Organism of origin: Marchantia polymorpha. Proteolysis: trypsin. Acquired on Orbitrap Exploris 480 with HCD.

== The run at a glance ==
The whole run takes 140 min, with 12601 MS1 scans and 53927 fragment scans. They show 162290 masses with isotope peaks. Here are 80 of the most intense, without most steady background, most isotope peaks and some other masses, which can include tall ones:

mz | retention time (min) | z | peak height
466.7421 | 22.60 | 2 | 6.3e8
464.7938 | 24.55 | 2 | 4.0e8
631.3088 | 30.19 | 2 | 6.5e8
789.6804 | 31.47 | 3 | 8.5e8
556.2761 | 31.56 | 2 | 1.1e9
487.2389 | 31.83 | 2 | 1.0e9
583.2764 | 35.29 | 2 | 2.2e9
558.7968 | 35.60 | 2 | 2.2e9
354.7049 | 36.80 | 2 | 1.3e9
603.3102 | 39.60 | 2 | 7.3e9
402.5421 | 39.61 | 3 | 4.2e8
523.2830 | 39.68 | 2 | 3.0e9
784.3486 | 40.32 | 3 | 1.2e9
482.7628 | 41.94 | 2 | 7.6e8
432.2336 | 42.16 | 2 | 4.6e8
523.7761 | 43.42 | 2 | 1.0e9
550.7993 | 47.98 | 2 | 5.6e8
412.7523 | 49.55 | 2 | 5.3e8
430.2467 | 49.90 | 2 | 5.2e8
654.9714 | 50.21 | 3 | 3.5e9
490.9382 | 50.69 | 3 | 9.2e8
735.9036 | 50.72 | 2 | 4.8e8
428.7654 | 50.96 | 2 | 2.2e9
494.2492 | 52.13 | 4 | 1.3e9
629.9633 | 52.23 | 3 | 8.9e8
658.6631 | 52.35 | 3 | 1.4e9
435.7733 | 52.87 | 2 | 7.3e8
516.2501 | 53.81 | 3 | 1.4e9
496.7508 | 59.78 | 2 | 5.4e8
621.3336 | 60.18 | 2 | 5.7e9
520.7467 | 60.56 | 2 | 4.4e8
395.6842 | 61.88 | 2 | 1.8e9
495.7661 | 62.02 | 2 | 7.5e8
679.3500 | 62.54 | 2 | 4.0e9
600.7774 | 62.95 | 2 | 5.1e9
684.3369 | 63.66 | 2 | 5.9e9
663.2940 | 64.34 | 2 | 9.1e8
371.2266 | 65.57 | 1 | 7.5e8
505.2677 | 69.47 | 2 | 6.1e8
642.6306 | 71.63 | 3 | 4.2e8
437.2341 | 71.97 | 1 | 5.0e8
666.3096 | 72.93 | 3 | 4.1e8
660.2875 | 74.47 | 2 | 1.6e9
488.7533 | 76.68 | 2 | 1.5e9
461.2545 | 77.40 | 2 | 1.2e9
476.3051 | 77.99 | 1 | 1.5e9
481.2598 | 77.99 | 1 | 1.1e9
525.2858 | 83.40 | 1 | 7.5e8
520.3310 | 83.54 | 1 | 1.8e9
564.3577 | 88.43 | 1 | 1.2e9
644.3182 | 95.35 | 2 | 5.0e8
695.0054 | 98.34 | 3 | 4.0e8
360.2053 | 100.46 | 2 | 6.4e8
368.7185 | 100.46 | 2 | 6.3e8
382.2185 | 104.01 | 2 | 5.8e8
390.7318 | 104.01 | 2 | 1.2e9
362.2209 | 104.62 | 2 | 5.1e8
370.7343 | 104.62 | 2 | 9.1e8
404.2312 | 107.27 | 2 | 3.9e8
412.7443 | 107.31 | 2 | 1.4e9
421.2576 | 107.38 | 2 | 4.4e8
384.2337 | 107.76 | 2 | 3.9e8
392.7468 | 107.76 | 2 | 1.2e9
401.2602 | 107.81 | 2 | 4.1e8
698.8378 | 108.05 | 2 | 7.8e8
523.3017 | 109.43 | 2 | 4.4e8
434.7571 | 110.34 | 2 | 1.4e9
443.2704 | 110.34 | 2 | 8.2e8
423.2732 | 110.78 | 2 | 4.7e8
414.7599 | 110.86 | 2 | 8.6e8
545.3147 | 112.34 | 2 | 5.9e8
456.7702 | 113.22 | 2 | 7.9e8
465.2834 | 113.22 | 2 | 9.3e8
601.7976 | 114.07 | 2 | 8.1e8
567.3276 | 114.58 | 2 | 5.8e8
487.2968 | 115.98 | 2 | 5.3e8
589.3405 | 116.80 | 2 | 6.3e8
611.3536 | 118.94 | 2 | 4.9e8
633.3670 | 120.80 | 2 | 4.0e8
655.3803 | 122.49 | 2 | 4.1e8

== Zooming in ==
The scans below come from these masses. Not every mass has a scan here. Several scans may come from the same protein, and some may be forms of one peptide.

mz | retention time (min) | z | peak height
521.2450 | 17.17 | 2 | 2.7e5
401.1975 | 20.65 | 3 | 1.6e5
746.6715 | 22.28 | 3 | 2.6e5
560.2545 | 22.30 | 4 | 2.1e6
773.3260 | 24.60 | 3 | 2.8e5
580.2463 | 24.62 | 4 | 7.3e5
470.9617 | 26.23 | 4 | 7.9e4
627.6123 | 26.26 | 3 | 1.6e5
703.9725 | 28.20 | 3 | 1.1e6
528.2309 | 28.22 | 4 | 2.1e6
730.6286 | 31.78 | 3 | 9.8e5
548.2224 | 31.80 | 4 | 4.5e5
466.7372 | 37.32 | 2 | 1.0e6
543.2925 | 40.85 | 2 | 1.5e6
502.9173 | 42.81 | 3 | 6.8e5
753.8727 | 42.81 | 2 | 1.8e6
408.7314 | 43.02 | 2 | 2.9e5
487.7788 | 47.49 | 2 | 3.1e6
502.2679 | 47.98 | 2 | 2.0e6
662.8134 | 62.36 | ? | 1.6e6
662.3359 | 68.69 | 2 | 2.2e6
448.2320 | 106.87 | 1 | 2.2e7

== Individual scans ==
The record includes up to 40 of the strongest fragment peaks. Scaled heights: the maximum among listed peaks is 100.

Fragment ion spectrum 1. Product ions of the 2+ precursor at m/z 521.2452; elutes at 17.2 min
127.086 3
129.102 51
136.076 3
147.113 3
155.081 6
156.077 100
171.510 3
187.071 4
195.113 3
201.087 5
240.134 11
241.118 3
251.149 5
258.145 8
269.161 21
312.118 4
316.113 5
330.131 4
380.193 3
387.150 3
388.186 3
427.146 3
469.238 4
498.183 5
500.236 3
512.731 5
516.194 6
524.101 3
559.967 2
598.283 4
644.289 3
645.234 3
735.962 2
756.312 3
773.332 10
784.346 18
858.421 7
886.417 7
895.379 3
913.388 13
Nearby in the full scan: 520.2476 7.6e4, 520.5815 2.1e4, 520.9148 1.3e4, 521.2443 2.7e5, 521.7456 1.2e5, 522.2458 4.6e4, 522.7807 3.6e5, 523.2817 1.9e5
Proposed peptides:
- KEGEEAELH [very strong, 99%]
Source protein: Uncharacterized protein (MARPO_0081s0068, A0A2R6WKH0)
What each peak is: y1 (156.08), EG internal (187.07), EA internal (201.09), b2-H2O (240.13), b2-NH3 (241.12), y2-H2O (251.15), b2 (258.15), y2 (269.16), EEA-H2O internal (312.12), EGE internal (316.11), EEA internal (330.13), y3-H2O (380.19), GEEA internal (387.15), y4 (469.24), parent-NH3++ (512.73), y5 (598.28), b6 (644.29), b7 (773.33), y7 (784.35), a8 (858.42), b8 (886.42), y8-H2O (895.38), y8 (913.39)

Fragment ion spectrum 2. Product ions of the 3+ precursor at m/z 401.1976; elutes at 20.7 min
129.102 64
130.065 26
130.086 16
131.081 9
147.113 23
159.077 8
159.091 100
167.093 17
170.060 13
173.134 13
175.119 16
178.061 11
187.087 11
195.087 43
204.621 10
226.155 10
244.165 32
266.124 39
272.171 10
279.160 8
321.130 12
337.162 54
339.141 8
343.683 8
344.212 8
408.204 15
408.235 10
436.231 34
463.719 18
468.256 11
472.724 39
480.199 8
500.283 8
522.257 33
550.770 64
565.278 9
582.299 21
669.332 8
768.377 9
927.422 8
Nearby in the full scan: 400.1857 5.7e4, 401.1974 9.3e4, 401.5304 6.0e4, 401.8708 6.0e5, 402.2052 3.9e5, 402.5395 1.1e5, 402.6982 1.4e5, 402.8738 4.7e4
Proposed peptides:
- TGVEEEERPR [very strong, 99%]
Source protein: RRM domain-containing protein (AXG93_2528s1480, A0A176WR57)
What each peak is: a2 (131.08), b2 (159.08), y1 (175.12), y2 (272.17), y4++ (279.16), y5++ (343.68), y6++ (408.20), y7-H2O++ (463.72), y7++ (472.72), y8++ (522.26), y9++ (550.77), y5-NH3 (669.33), y7-NH3 (927.42)

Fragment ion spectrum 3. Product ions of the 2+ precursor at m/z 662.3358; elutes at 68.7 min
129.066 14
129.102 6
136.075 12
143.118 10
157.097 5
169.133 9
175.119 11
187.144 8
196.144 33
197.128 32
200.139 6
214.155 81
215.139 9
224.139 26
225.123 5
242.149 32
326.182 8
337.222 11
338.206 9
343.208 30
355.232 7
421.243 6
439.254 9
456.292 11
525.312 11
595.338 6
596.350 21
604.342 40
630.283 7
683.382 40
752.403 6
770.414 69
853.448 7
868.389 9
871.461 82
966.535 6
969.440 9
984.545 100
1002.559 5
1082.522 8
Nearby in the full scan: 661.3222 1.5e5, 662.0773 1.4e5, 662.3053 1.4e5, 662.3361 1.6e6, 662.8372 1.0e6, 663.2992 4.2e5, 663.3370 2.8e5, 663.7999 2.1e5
Proposed peptides:
- QILTSSAS[Phospho]LPAR [very strong, 98%]
Source protein: Uncharacterized protein (MARPO_0081s0068, A0A2R6WKH0)
What each peak is: y1 (175.12), LT-CO internal (187.14), LT-H2O internal (197.13), a2 (214.16), LT internal (215.14), b2-H2O (224.14), b2-NH3 (225.12), b2 (242.15), y3-NH3 (326.18), b3-H2O (337.22), b3-NH3 (338.21), y3 (343.21), b3 (355.23), b4-NH3 (439.25), y4 (456.29), y6-H3PO4 (596.35), y9-H3PO4 (871.46), y9 (969.44), y10-H3PO4 (984.55), y10 (1082.52)

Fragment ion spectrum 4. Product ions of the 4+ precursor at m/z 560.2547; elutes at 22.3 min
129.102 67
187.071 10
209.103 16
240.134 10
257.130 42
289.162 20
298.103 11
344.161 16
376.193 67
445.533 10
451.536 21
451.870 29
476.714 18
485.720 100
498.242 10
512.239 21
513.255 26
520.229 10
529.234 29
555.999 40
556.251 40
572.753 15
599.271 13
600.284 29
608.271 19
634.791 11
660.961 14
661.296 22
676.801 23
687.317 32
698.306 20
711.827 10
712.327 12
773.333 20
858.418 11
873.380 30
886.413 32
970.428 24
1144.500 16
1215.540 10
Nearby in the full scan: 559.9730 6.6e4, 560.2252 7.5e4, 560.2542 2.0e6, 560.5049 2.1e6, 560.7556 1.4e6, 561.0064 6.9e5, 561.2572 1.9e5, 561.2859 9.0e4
Proposed peptides:
- KEGEEAELHASSPGESSHSGGR [very strong, 99%]
Source protein: Uncharacterized protein (MARPO_0081s0068, A0A2R6WKH0)
What each peak is: EG internal (187.07), HA internal (209.10), b2-H2O (240.13), y5++ (257.13), y3 (289.16), y7++ (344.16), y4 (376.19), y14+++ (451.54), y14+++ isotope (451.87), y10-H2O++ (476.71), y10++ (485.72), b9++ (512.24), y5 (513.26), y11-H2O++ (520.23), y11++ (529.23), parent-NH3++++ (556.00), parent-NH3++++ isotope (556.25), y12++ (572.75), y13-H2O++ (599.27), y6 (600.28), y13++ (608.27), b12++ (634.79), y20+++ (660.96), y20+++ isotope (661.30), y14++ (676.80), y7 (687.32), b14++ (711.83), b14++ isotope (712.33), b7 (773.33), a8 (858.42), y9 (873.38), b8 (886.41), y10 (970.43), y12 (1144.50), y13 (1215.54)

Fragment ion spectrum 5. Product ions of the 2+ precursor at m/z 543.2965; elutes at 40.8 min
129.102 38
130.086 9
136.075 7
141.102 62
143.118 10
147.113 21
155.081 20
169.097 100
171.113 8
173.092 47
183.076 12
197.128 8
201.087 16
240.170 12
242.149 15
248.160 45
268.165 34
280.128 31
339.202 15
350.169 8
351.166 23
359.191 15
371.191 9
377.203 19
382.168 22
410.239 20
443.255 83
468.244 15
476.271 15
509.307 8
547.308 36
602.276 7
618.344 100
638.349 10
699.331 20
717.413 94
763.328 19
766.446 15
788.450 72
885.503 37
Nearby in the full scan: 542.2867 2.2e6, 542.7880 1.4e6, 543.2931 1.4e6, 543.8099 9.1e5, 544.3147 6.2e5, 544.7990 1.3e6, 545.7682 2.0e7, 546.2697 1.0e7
Proposed peptides:
- EAPAVAAVETK [very strong, 99%]
Source protein: a variant or close relative of Uncharacterized protein (MARPO_0081s0068, A0A2R6WKH0)
What each peak is: y1-H2O (129.10), y1-NH3 (130.09), AP-CO internal (141.10), AV-CO internal (143.12), y1 (147.11), AP internal (169.10), AV internal (171.11), a2 (173.09), b2-H2O (183.08), b2 (201.09), AVA internal (242.15), y2 (248.16), PAV internal (268.17), b3-H2O (280.13), APAV internal (339.20), b4-H2O (351.17), y3-H2O (359.19), AAVE internal (371.19), y3 (377.20), PAVAA internal (410.24), y9++ (443.26), b5 (468.24), y4 (476.27), PAVAAV internal (509.31), y5 (547.31), y6 (618.34), y7 (717.41), y8 (788.45), y9 (885.50)

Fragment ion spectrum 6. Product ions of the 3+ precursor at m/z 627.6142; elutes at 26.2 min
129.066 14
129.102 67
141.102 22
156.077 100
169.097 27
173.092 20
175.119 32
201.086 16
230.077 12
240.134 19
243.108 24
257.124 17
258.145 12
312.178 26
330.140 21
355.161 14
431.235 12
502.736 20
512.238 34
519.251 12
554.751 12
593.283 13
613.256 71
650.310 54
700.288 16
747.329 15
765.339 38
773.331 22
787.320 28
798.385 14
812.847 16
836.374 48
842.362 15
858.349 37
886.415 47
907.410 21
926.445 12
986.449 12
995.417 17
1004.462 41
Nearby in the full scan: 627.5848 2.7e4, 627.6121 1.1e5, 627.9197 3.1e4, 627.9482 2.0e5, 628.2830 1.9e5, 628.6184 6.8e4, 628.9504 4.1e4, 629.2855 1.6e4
Against scan 4, the neutral mass is about 357.17 Da lighter. The peaks in common include scan 4's b7, b8 and b9++. Shifted by that mass: that scan's y6 to 243.11 (y2 here), y7 to 330.14 (y3 here), y10 to 613.26 (y6 here), y12 to 787.32 (y8 here).
Proposed peptides:
- KEGEEAELHASSPGESSH [very strong, 99%]
Source protein: Uncharacterized protein (MARPO_0081s0068, A0A2R6WKH0)
What each peak is: y1 (156.08), EA-CO internal (173.09), EA internal (201.09), b2-H2O (240.13), y2 (243.11), b2 (258.15), y3 (330.14), b9++ (512.24), y11++ (554.75), y6 (613.26), y7 (700.29), b7 (773.33), y8 (787.32), b8 (886.42), y10 (995.42)

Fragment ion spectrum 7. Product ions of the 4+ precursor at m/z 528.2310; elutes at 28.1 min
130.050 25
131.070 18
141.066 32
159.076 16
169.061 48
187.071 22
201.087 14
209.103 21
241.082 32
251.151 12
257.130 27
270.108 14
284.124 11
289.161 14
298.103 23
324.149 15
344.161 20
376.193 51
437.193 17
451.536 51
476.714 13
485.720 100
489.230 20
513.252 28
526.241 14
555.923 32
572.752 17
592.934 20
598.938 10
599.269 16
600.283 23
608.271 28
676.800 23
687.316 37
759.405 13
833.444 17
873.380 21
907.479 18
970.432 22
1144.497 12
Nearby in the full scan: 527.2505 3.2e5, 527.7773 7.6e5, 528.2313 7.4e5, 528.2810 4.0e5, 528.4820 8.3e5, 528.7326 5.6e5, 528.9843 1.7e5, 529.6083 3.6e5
Against scan 4, this peptide measures about 128.09 Da lighter. Shared peaks include scan 4's y9, y10, y10++, y12, y12++, y13++, y14++ and y14+++.
Proposed peptides:
- EGEEAELHASSPGESSHSGGR [very strong, 99%]
Source protein: Uncharacterized protein (MARPO_0081s0068, A0A2R6WKH0)
What each peak is: a2 (159.08), b2-H2O (169.06), b2 (187.07), EA internal (201.09), HA internal (209.10), LH internal (251.15), y5++ (257.13), PGE internal (284.12), y3 (289.16), b3-H2O (298.10), y10+++ (324.15), y7++ (344.16), y4 (376.19), y9++ (437.19), y14+++ (451.54), y10-H2O++ (476.71), y10++ (485.72), y15+++ (489.23), y5 (513.25), y17+++ (555.92), y12++ (572.75), y18+++ (598.94), y13-H2O++ (599.27), y6 (600.28), y13++ (608.27), y14++ (676.80), y7 (687.32), y9 (873.38), y10 (970.43), y12 (1144.50)

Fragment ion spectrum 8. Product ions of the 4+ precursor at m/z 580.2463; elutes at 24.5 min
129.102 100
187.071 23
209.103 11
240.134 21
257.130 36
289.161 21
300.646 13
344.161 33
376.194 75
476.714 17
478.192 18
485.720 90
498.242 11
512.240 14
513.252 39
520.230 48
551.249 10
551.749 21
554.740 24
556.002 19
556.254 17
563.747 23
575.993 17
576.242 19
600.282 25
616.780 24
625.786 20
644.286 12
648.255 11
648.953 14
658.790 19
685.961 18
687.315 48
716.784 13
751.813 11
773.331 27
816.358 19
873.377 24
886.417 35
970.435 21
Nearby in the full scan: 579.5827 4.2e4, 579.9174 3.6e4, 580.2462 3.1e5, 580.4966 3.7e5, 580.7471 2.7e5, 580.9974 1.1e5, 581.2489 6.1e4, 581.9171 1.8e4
Relative to scan 4, the neutral mass is about 79.97 Da heavier. Shared peaks include that scan's y5, y5++, y6, y7, y7++, y9, y10 and y10++. Moved by the same mass, divided by the ion's charge: that scan's b14++ to 751.81, y13++ to 648.26, y14++ to 716.78, y14+++ to 478.19.
Proposed peptides:
- KEGEEAELHASS[Phospho]PGESSHSGGR [strong, 95%]
Source protein: Uncharacterized protein (MARPO_0081s0068, A0A2R6WKH0)
What each peak is: EG internal (187.07), HA internal (209.10), b2-H2O (240.13), y5++ (257.13), y3 (289.16), y6++ (300.65), y7++ (344.16), y4 (376.19), y10-H2O++ (476.71), y14+++ (478.19), y10++ (485.72), b9++ (512.24), y5 (513.25), y11-H3PO4++ (520.23), y12-H3PO4++ (563.75), parent-NH3++++ (575.99), parent-NH3++++ isotope (576.24), y6 (600.28), b12-H3PO4++ (625.79), b6 (644.29), y13++ (648.26), y7 (687.32), y14++ (716.78), b14++ (751.81), b7 (773.33), y8 (816.36), y9 (873.38), b8 (886.42), y10 (970.44)

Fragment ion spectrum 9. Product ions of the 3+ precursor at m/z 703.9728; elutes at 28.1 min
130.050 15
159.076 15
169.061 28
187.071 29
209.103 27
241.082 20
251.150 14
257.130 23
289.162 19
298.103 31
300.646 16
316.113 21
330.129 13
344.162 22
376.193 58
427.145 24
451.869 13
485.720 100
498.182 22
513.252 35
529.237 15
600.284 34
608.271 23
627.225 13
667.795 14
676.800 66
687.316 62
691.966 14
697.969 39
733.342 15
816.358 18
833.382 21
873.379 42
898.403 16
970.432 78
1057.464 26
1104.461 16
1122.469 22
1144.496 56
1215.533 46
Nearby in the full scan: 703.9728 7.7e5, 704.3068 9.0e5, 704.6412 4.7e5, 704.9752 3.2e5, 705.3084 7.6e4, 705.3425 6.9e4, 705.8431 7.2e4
Same neutral mass as scan 7, in a different charge state and at about the same time. Shared peaks include scan 7's y7, y7++, y9, y10, y10++, y12, y13++ and y14++.
Proposed peptides:
- EGEEAELHASSPGESSHSGGR [very strong, 99%]
Source protein: Uncharacterized protein (MARPO_0081s0068, A0A2R6WKH0)
What each peak is: a2 (159.08), b2-H2O (169.06), b2 (187.07), HA internal (209.10), LH internal (251.15), y5++ (257.13), y3 (289.16), b3-H2O (298.10), y6++ (300.65), b3 (316.11), EEA internal (330.13), y7++ (344.16), y4 (376.19), b4-H2O (427.15), y10++ (485.72), b5-H2O (498.18), y5 (513.25), y11++ (529.24), y6 (600.28), y13++ (608.27), b6-H2O (627.23), y14-H2O++ (667.80), y14++ (676.80), y7 (687.32), parent-H2O+++ (697.97), y15++ (733.34), y8 (816.36), y17++ (833.38), y9 (873.38), y10 (970.43), y11 (1057.46), b11-H2O (1122.47), y12 (1144.50), y13 (1215.53)

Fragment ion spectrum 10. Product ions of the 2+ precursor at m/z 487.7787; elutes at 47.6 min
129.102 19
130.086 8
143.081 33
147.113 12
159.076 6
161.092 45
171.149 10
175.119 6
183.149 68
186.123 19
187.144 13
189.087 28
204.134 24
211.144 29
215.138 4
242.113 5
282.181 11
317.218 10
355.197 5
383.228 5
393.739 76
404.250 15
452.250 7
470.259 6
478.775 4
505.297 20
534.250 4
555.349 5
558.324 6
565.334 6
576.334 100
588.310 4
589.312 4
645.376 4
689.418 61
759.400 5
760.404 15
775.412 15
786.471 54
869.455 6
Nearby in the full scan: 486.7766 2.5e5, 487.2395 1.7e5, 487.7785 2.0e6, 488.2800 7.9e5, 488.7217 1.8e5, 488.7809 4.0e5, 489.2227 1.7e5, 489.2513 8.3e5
Proposed peptides:
- STPLATSLGK [very strong, 99%]
Source protein: Uncharacterized protein (MARPO_0081s0068, A0A2R6WKH0)
What each peak is: y1-H2O (129.10), y1-NH3 (130.09), y1 (147.11), a2 (161.09), PL-CO internal (183.15), y2-H2O (186.12), b2 (189.09), y2 (204.13), PL internal (211.14), PLA internal (282.18), y3 (317.22), TPLA internal (383.23), y8++ (393.74), y4 (404.25), b5-H2O (452.25), b5 (470.26), parent-H2O++ (478.78), y5 (505.30), y6-H2O (558.32), y6 (576.33), y7 (689.42), y8 (786.47)

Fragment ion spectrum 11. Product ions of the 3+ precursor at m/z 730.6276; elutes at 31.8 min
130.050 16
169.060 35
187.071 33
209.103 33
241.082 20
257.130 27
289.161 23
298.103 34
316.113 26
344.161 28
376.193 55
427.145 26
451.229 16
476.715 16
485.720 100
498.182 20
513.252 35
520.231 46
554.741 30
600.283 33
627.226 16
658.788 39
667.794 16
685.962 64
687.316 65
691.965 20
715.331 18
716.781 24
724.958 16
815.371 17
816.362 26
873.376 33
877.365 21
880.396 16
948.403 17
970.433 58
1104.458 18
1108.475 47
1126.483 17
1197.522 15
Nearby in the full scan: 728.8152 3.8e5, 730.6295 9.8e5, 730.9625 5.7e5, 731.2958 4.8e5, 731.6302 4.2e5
Compared with scan 9, the neutral mass is about 79.96 Da heavier. The peaks in common include scan 9's y5++, y6, y7, y7++, y8, y9, y10 and y10++. Shifted by that mass, divided by the ion's charge: that scan's y14++ to 716.78.
Proposed peptides:
- EGEEAELHASS[Phospho]PGESSHSGGR [very strong, 98%]
Source protein: Uncharacterized protein (MARPO_0081s0068, A0A2R6WKH0)
What each peak is: b2-H2O (169.06), b2 (187.07), HA internal (209.10), y5++ (257.13), y3 (289.16), b3-H2O (298.10), b3 (316.11), y7++ (344.16), y4 (376.19), b4-H2O (427.15), AELH internal (451.23), y10-H2O++ (476.72), y10++ (485.72), b5-H2O (498.18), y5 (513.25), y11-H3PO4++ (520.23), y6 (600.28), b6-H2O (627.23), y14-H3PO4++ (667.79), y7 (687.32), y14++ (716.78), parent-NH3+++ (724.96), y8 (816.36), y9 (873.38), b8-H2O (877.37), b9-H2O (948.40), y10 (970.43), y12-H3PO4 (1126.48), y13-H3PO4 (1197.52)

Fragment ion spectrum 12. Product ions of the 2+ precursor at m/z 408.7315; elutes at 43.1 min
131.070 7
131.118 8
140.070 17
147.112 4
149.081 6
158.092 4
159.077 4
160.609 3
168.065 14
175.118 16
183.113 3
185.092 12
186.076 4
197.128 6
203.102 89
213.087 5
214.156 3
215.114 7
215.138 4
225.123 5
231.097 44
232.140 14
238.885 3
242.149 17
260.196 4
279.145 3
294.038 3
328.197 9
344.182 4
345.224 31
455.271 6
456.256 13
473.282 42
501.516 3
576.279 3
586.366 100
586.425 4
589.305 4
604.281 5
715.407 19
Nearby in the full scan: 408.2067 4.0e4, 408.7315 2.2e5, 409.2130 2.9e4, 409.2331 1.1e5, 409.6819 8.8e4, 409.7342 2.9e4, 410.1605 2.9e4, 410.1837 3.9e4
Proposed peptides:
- TELQLGR [very strong, 99%]
Source protein: RRM domain-containing protein (AXG93_2528s1480, A0A176WR57)
What each peak is: y1-NH3 (158.09), y1 (175.12), a2 (203.10), b2-H2O (213.09), LQ-CO internal (214.16), y2-NH3 (215.11), b2 (231.10), y2 (232.14), LQ internal (242.15), y3-NH3 (328.20), b3 (344.18), y3 (345.22), y4-H2O (455.27), y4-NH3 (456.26), y4 (473.28), y5 (586.37), y6 (715.41)

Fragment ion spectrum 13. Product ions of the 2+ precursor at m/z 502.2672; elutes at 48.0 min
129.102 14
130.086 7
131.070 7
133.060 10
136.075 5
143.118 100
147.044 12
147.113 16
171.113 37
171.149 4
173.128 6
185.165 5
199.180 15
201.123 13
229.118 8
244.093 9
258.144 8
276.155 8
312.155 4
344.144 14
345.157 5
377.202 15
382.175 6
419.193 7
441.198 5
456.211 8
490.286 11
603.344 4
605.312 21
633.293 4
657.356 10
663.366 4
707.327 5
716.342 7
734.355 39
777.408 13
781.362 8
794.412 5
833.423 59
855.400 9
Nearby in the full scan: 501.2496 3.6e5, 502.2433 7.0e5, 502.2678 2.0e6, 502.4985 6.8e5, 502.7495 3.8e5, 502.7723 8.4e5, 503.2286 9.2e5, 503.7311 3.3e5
Proposed peptides:
- AVVEDLTEK [very strong, 99%]
Source protein: a variant or close relative of Uncharacterized protein (MARPO_0081s0068, A0A2R6WKH0)
What each peak is: y1-H2O (129.10), y1-NH3 (130.09), a2 (143.12), y1 (147.11), b2 (171.11), VE-CO internal (201.12), VE internal (229.12), y2-H2O (258.14), y2 (276.16), VED internal (344.14), y3 (377.20), y4 (490.29), y5 (605.31), y6-H2O (716.34), y6 (734.36), y7 (833.42)

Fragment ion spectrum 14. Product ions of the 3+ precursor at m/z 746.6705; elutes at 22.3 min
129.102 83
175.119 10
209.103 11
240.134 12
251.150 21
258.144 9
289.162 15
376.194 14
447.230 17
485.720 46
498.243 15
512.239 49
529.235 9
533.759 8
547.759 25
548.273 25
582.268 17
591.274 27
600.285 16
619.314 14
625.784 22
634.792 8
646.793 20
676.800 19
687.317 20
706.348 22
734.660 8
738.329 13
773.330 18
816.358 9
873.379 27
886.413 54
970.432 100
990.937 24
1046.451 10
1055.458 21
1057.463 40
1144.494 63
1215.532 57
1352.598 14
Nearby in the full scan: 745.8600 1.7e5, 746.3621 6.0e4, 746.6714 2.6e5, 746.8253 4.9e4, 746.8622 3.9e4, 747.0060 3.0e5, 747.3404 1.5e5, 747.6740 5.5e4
Same neutral mass as scan 4, in a different charge state and at about the same time. The peaks in common include that scan's y7, y9, y10, y10++, y11++, y12, y13 and y14++.
Proposed peptides:
- KEGEEAELHASSPGESSHSGGR [very strong, 99%]
Source protein: Uncharacterized protein (MARPO_0081s0068, A0A2R6WKH0)
What each peak is: y1 (175.12), HA internal (209.10), b2-H2O (240.13), LH internal (251.15), b2 (258.14), y3 (289.16), y4 (376.19), y10++ (485.72), b9++ (512.24), y11++ (529.24), b10++ (547.76), y6-H2O (582.27), b11++ (591.27), y6 (600.29), b12-H2O++ (625.78), b12++ (634.79), y14++ (676.80), y7 (687.32), b7 (773.33), y8 (816.36), y9 (873.38), b8 (886.41), y10 (970.43), y20++ (990.94), y21-H2O++ (1046.45), y21++ (1055.46), y11 (1057.46), y12 (1144.49), y13 (1215.53), y14 (1352.60)

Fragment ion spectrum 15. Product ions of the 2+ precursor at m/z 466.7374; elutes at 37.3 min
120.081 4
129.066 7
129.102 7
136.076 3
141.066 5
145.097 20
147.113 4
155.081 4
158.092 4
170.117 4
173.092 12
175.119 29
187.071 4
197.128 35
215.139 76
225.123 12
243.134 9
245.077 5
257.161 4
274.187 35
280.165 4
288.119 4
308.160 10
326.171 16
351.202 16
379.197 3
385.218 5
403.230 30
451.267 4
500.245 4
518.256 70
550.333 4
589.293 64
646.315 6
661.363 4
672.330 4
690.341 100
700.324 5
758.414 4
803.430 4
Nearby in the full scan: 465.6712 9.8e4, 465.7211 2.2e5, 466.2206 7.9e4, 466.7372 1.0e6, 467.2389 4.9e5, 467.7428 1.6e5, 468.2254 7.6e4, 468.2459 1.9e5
Proposed peptides:
- ELTADEVR [very strong, 99%]
Source protein: a variant or close relative of Uncharacterized protein (MARPO_0081s0068, A0A2R6WKH0)
What each peak is: TA-CO internal (145.10), TA-H2O internal (155.08), y1-NH3 (158.09), TA internal (173.09), y1 (175.12), AD internal (187.07), a2 (215.14), b2-H2O (225.12), b2 (243.13), DE internal (245.08), y2-NH3 (257.16), y2 (274.19), TAD internal (288.12), b3-H2O (326.17), y3-H2O (385.22), y3 (403.23), y4-H2O (500.25), y4 (518.26), y5 (589.29), y6-H2O (672.33), y6 (690.34), y7 (803.43)

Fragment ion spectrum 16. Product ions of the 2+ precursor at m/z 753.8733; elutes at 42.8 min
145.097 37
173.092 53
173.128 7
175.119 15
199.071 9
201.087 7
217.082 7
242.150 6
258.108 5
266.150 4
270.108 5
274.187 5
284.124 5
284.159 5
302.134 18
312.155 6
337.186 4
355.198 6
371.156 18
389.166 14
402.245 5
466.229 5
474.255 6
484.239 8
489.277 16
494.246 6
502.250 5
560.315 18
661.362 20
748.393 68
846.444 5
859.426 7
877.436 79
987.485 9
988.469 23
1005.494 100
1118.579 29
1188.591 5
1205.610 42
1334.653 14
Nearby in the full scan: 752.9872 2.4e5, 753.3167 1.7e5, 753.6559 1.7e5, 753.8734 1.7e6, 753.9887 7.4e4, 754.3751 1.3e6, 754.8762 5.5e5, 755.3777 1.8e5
Proposed peptides:
- TAESLQESTASQVR [very strong, 99%]
Source protein: Uncharacterized protein (MARPO_0081s0068, A0A2R6WKH0)
What each peak is: a2 (145.10), b2 (173.09), y1 (175.12), ES-H2O internal (199.07), AE internal (201.09), ES internal (217.08), LQ internal (242.15), QE internal (258.11), y2 (274.19), b3-H2O (284.12), b3 (302.13), b4-H2O (371.16), b4 (389.17), y3 (402.25), a5 (474.26), b5-H2O (484.24), y4 (489.28), y9-H2O++ (494.25), b5 (502.25), y5 (560.32), y6 (661.36), y7 (748.39), y8-H2O (859.43), y8 (877.44), y9-H2O (987.49), y9-NH3 (988.47), y9 (1005.49), y10 (1118.58), y11-NH3 (1188.59), y11 (1205.61), y12 (1334.65)

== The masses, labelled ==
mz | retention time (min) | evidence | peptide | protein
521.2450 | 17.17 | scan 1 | KEGEEAELH | Uncharacterized protein (A0A2R6WKH0)
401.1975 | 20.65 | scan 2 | TGVEEEERPR | RRM domain-containing protein (A0A176WR57)
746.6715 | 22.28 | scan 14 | KEGEEAELHASSPGESSHSGGR | Uncharacterized protein (A0A2R6WKH0)
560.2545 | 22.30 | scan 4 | KEGEEAELHASSPGESSHSGGR | Uncharacterized protein (A0A2R6WKH0)
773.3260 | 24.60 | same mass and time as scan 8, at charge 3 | KEGEEAELHASS[Phospho]PGESSHSGGR | Uncharacterized protein (A0A2R6WKH0)
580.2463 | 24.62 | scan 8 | KEGEEAELHASS[Phospho]PGESSHSGGR | Uncharacterized protein (A0A2R6WKH0)
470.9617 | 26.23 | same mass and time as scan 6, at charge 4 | KEGEEAELHASSPGESSH | Uncharacterized protein (A0A2R6WKH0)
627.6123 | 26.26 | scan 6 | KEGEEAELHASSPGESSH | Uncharacterized protein (A0A2R6WKH0)
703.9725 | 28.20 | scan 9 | EGEEAELHASSPGESSHSGGR | Uncharacterized protein (A0A2R6WKH0)
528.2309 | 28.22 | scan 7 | EGEEAELHASSPGESSHSGGR | Uncharacterized protein (A0A2R6WKH0)
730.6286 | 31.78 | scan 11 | EGEEAELHASS[Phospho]PGESSHSGGR | Uncharacterized protein (A0A2R6WKH0)
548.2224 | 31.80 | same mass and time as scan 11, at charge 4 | EGEEAELHASS[Phospho]PGESSHSGGR | Uncharacterized protein (A0A2R6WKH0)
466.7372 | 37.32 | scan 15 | ELTADEVR | a variant or close relative of Uncharacterized protein (A0A2R6WKH0)
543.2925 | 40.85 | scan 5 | EAPAVAAVETK | a variant or close relative of Uncharacterized protein (A0A2R6WKH0)
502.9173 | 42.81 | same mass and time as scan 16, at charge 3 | TAESLQESTASQVR | Uncharacterized protein (A0A2R6WKH0)
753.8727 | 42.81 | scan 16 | TAESLQESTASQVR | Uncharacterized protein (A0A2R6WKH0)
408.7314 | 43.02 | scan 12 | TELQLGR | RRM domain-containing protein (A0A176WR57)
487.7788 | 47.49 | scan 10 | STPLATSLGK | Uncharacterized protein (A0A2R6WKH0)
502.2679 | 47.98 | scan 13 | AVVEDLTEK | a variant or close relative of Uncharacterized protein (A0A2R6WKH0)
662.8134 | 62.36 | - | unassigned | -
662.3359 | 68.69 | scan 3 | QILTSSAS[Phospho]LPAR | Uncharacterized protein (A0A2R6WKH0)
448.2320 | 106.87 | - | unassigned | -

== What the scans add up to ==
- Scans 1, 3, 4, 5, 6, 7, 8, 9, 10, 11, 13, 14, 15 and 16: 10 peptides of Uncharacterized protein (MARPO_0081s0068, A0A2R6WKH0) or of its close relatives.
- Scans 2 and 12: 2 peptides of RRM domain-containing protein (AXG93_2528s1480, A0A176WR57). These scans cover residues 239-245 and 751-760 of its 793 residues.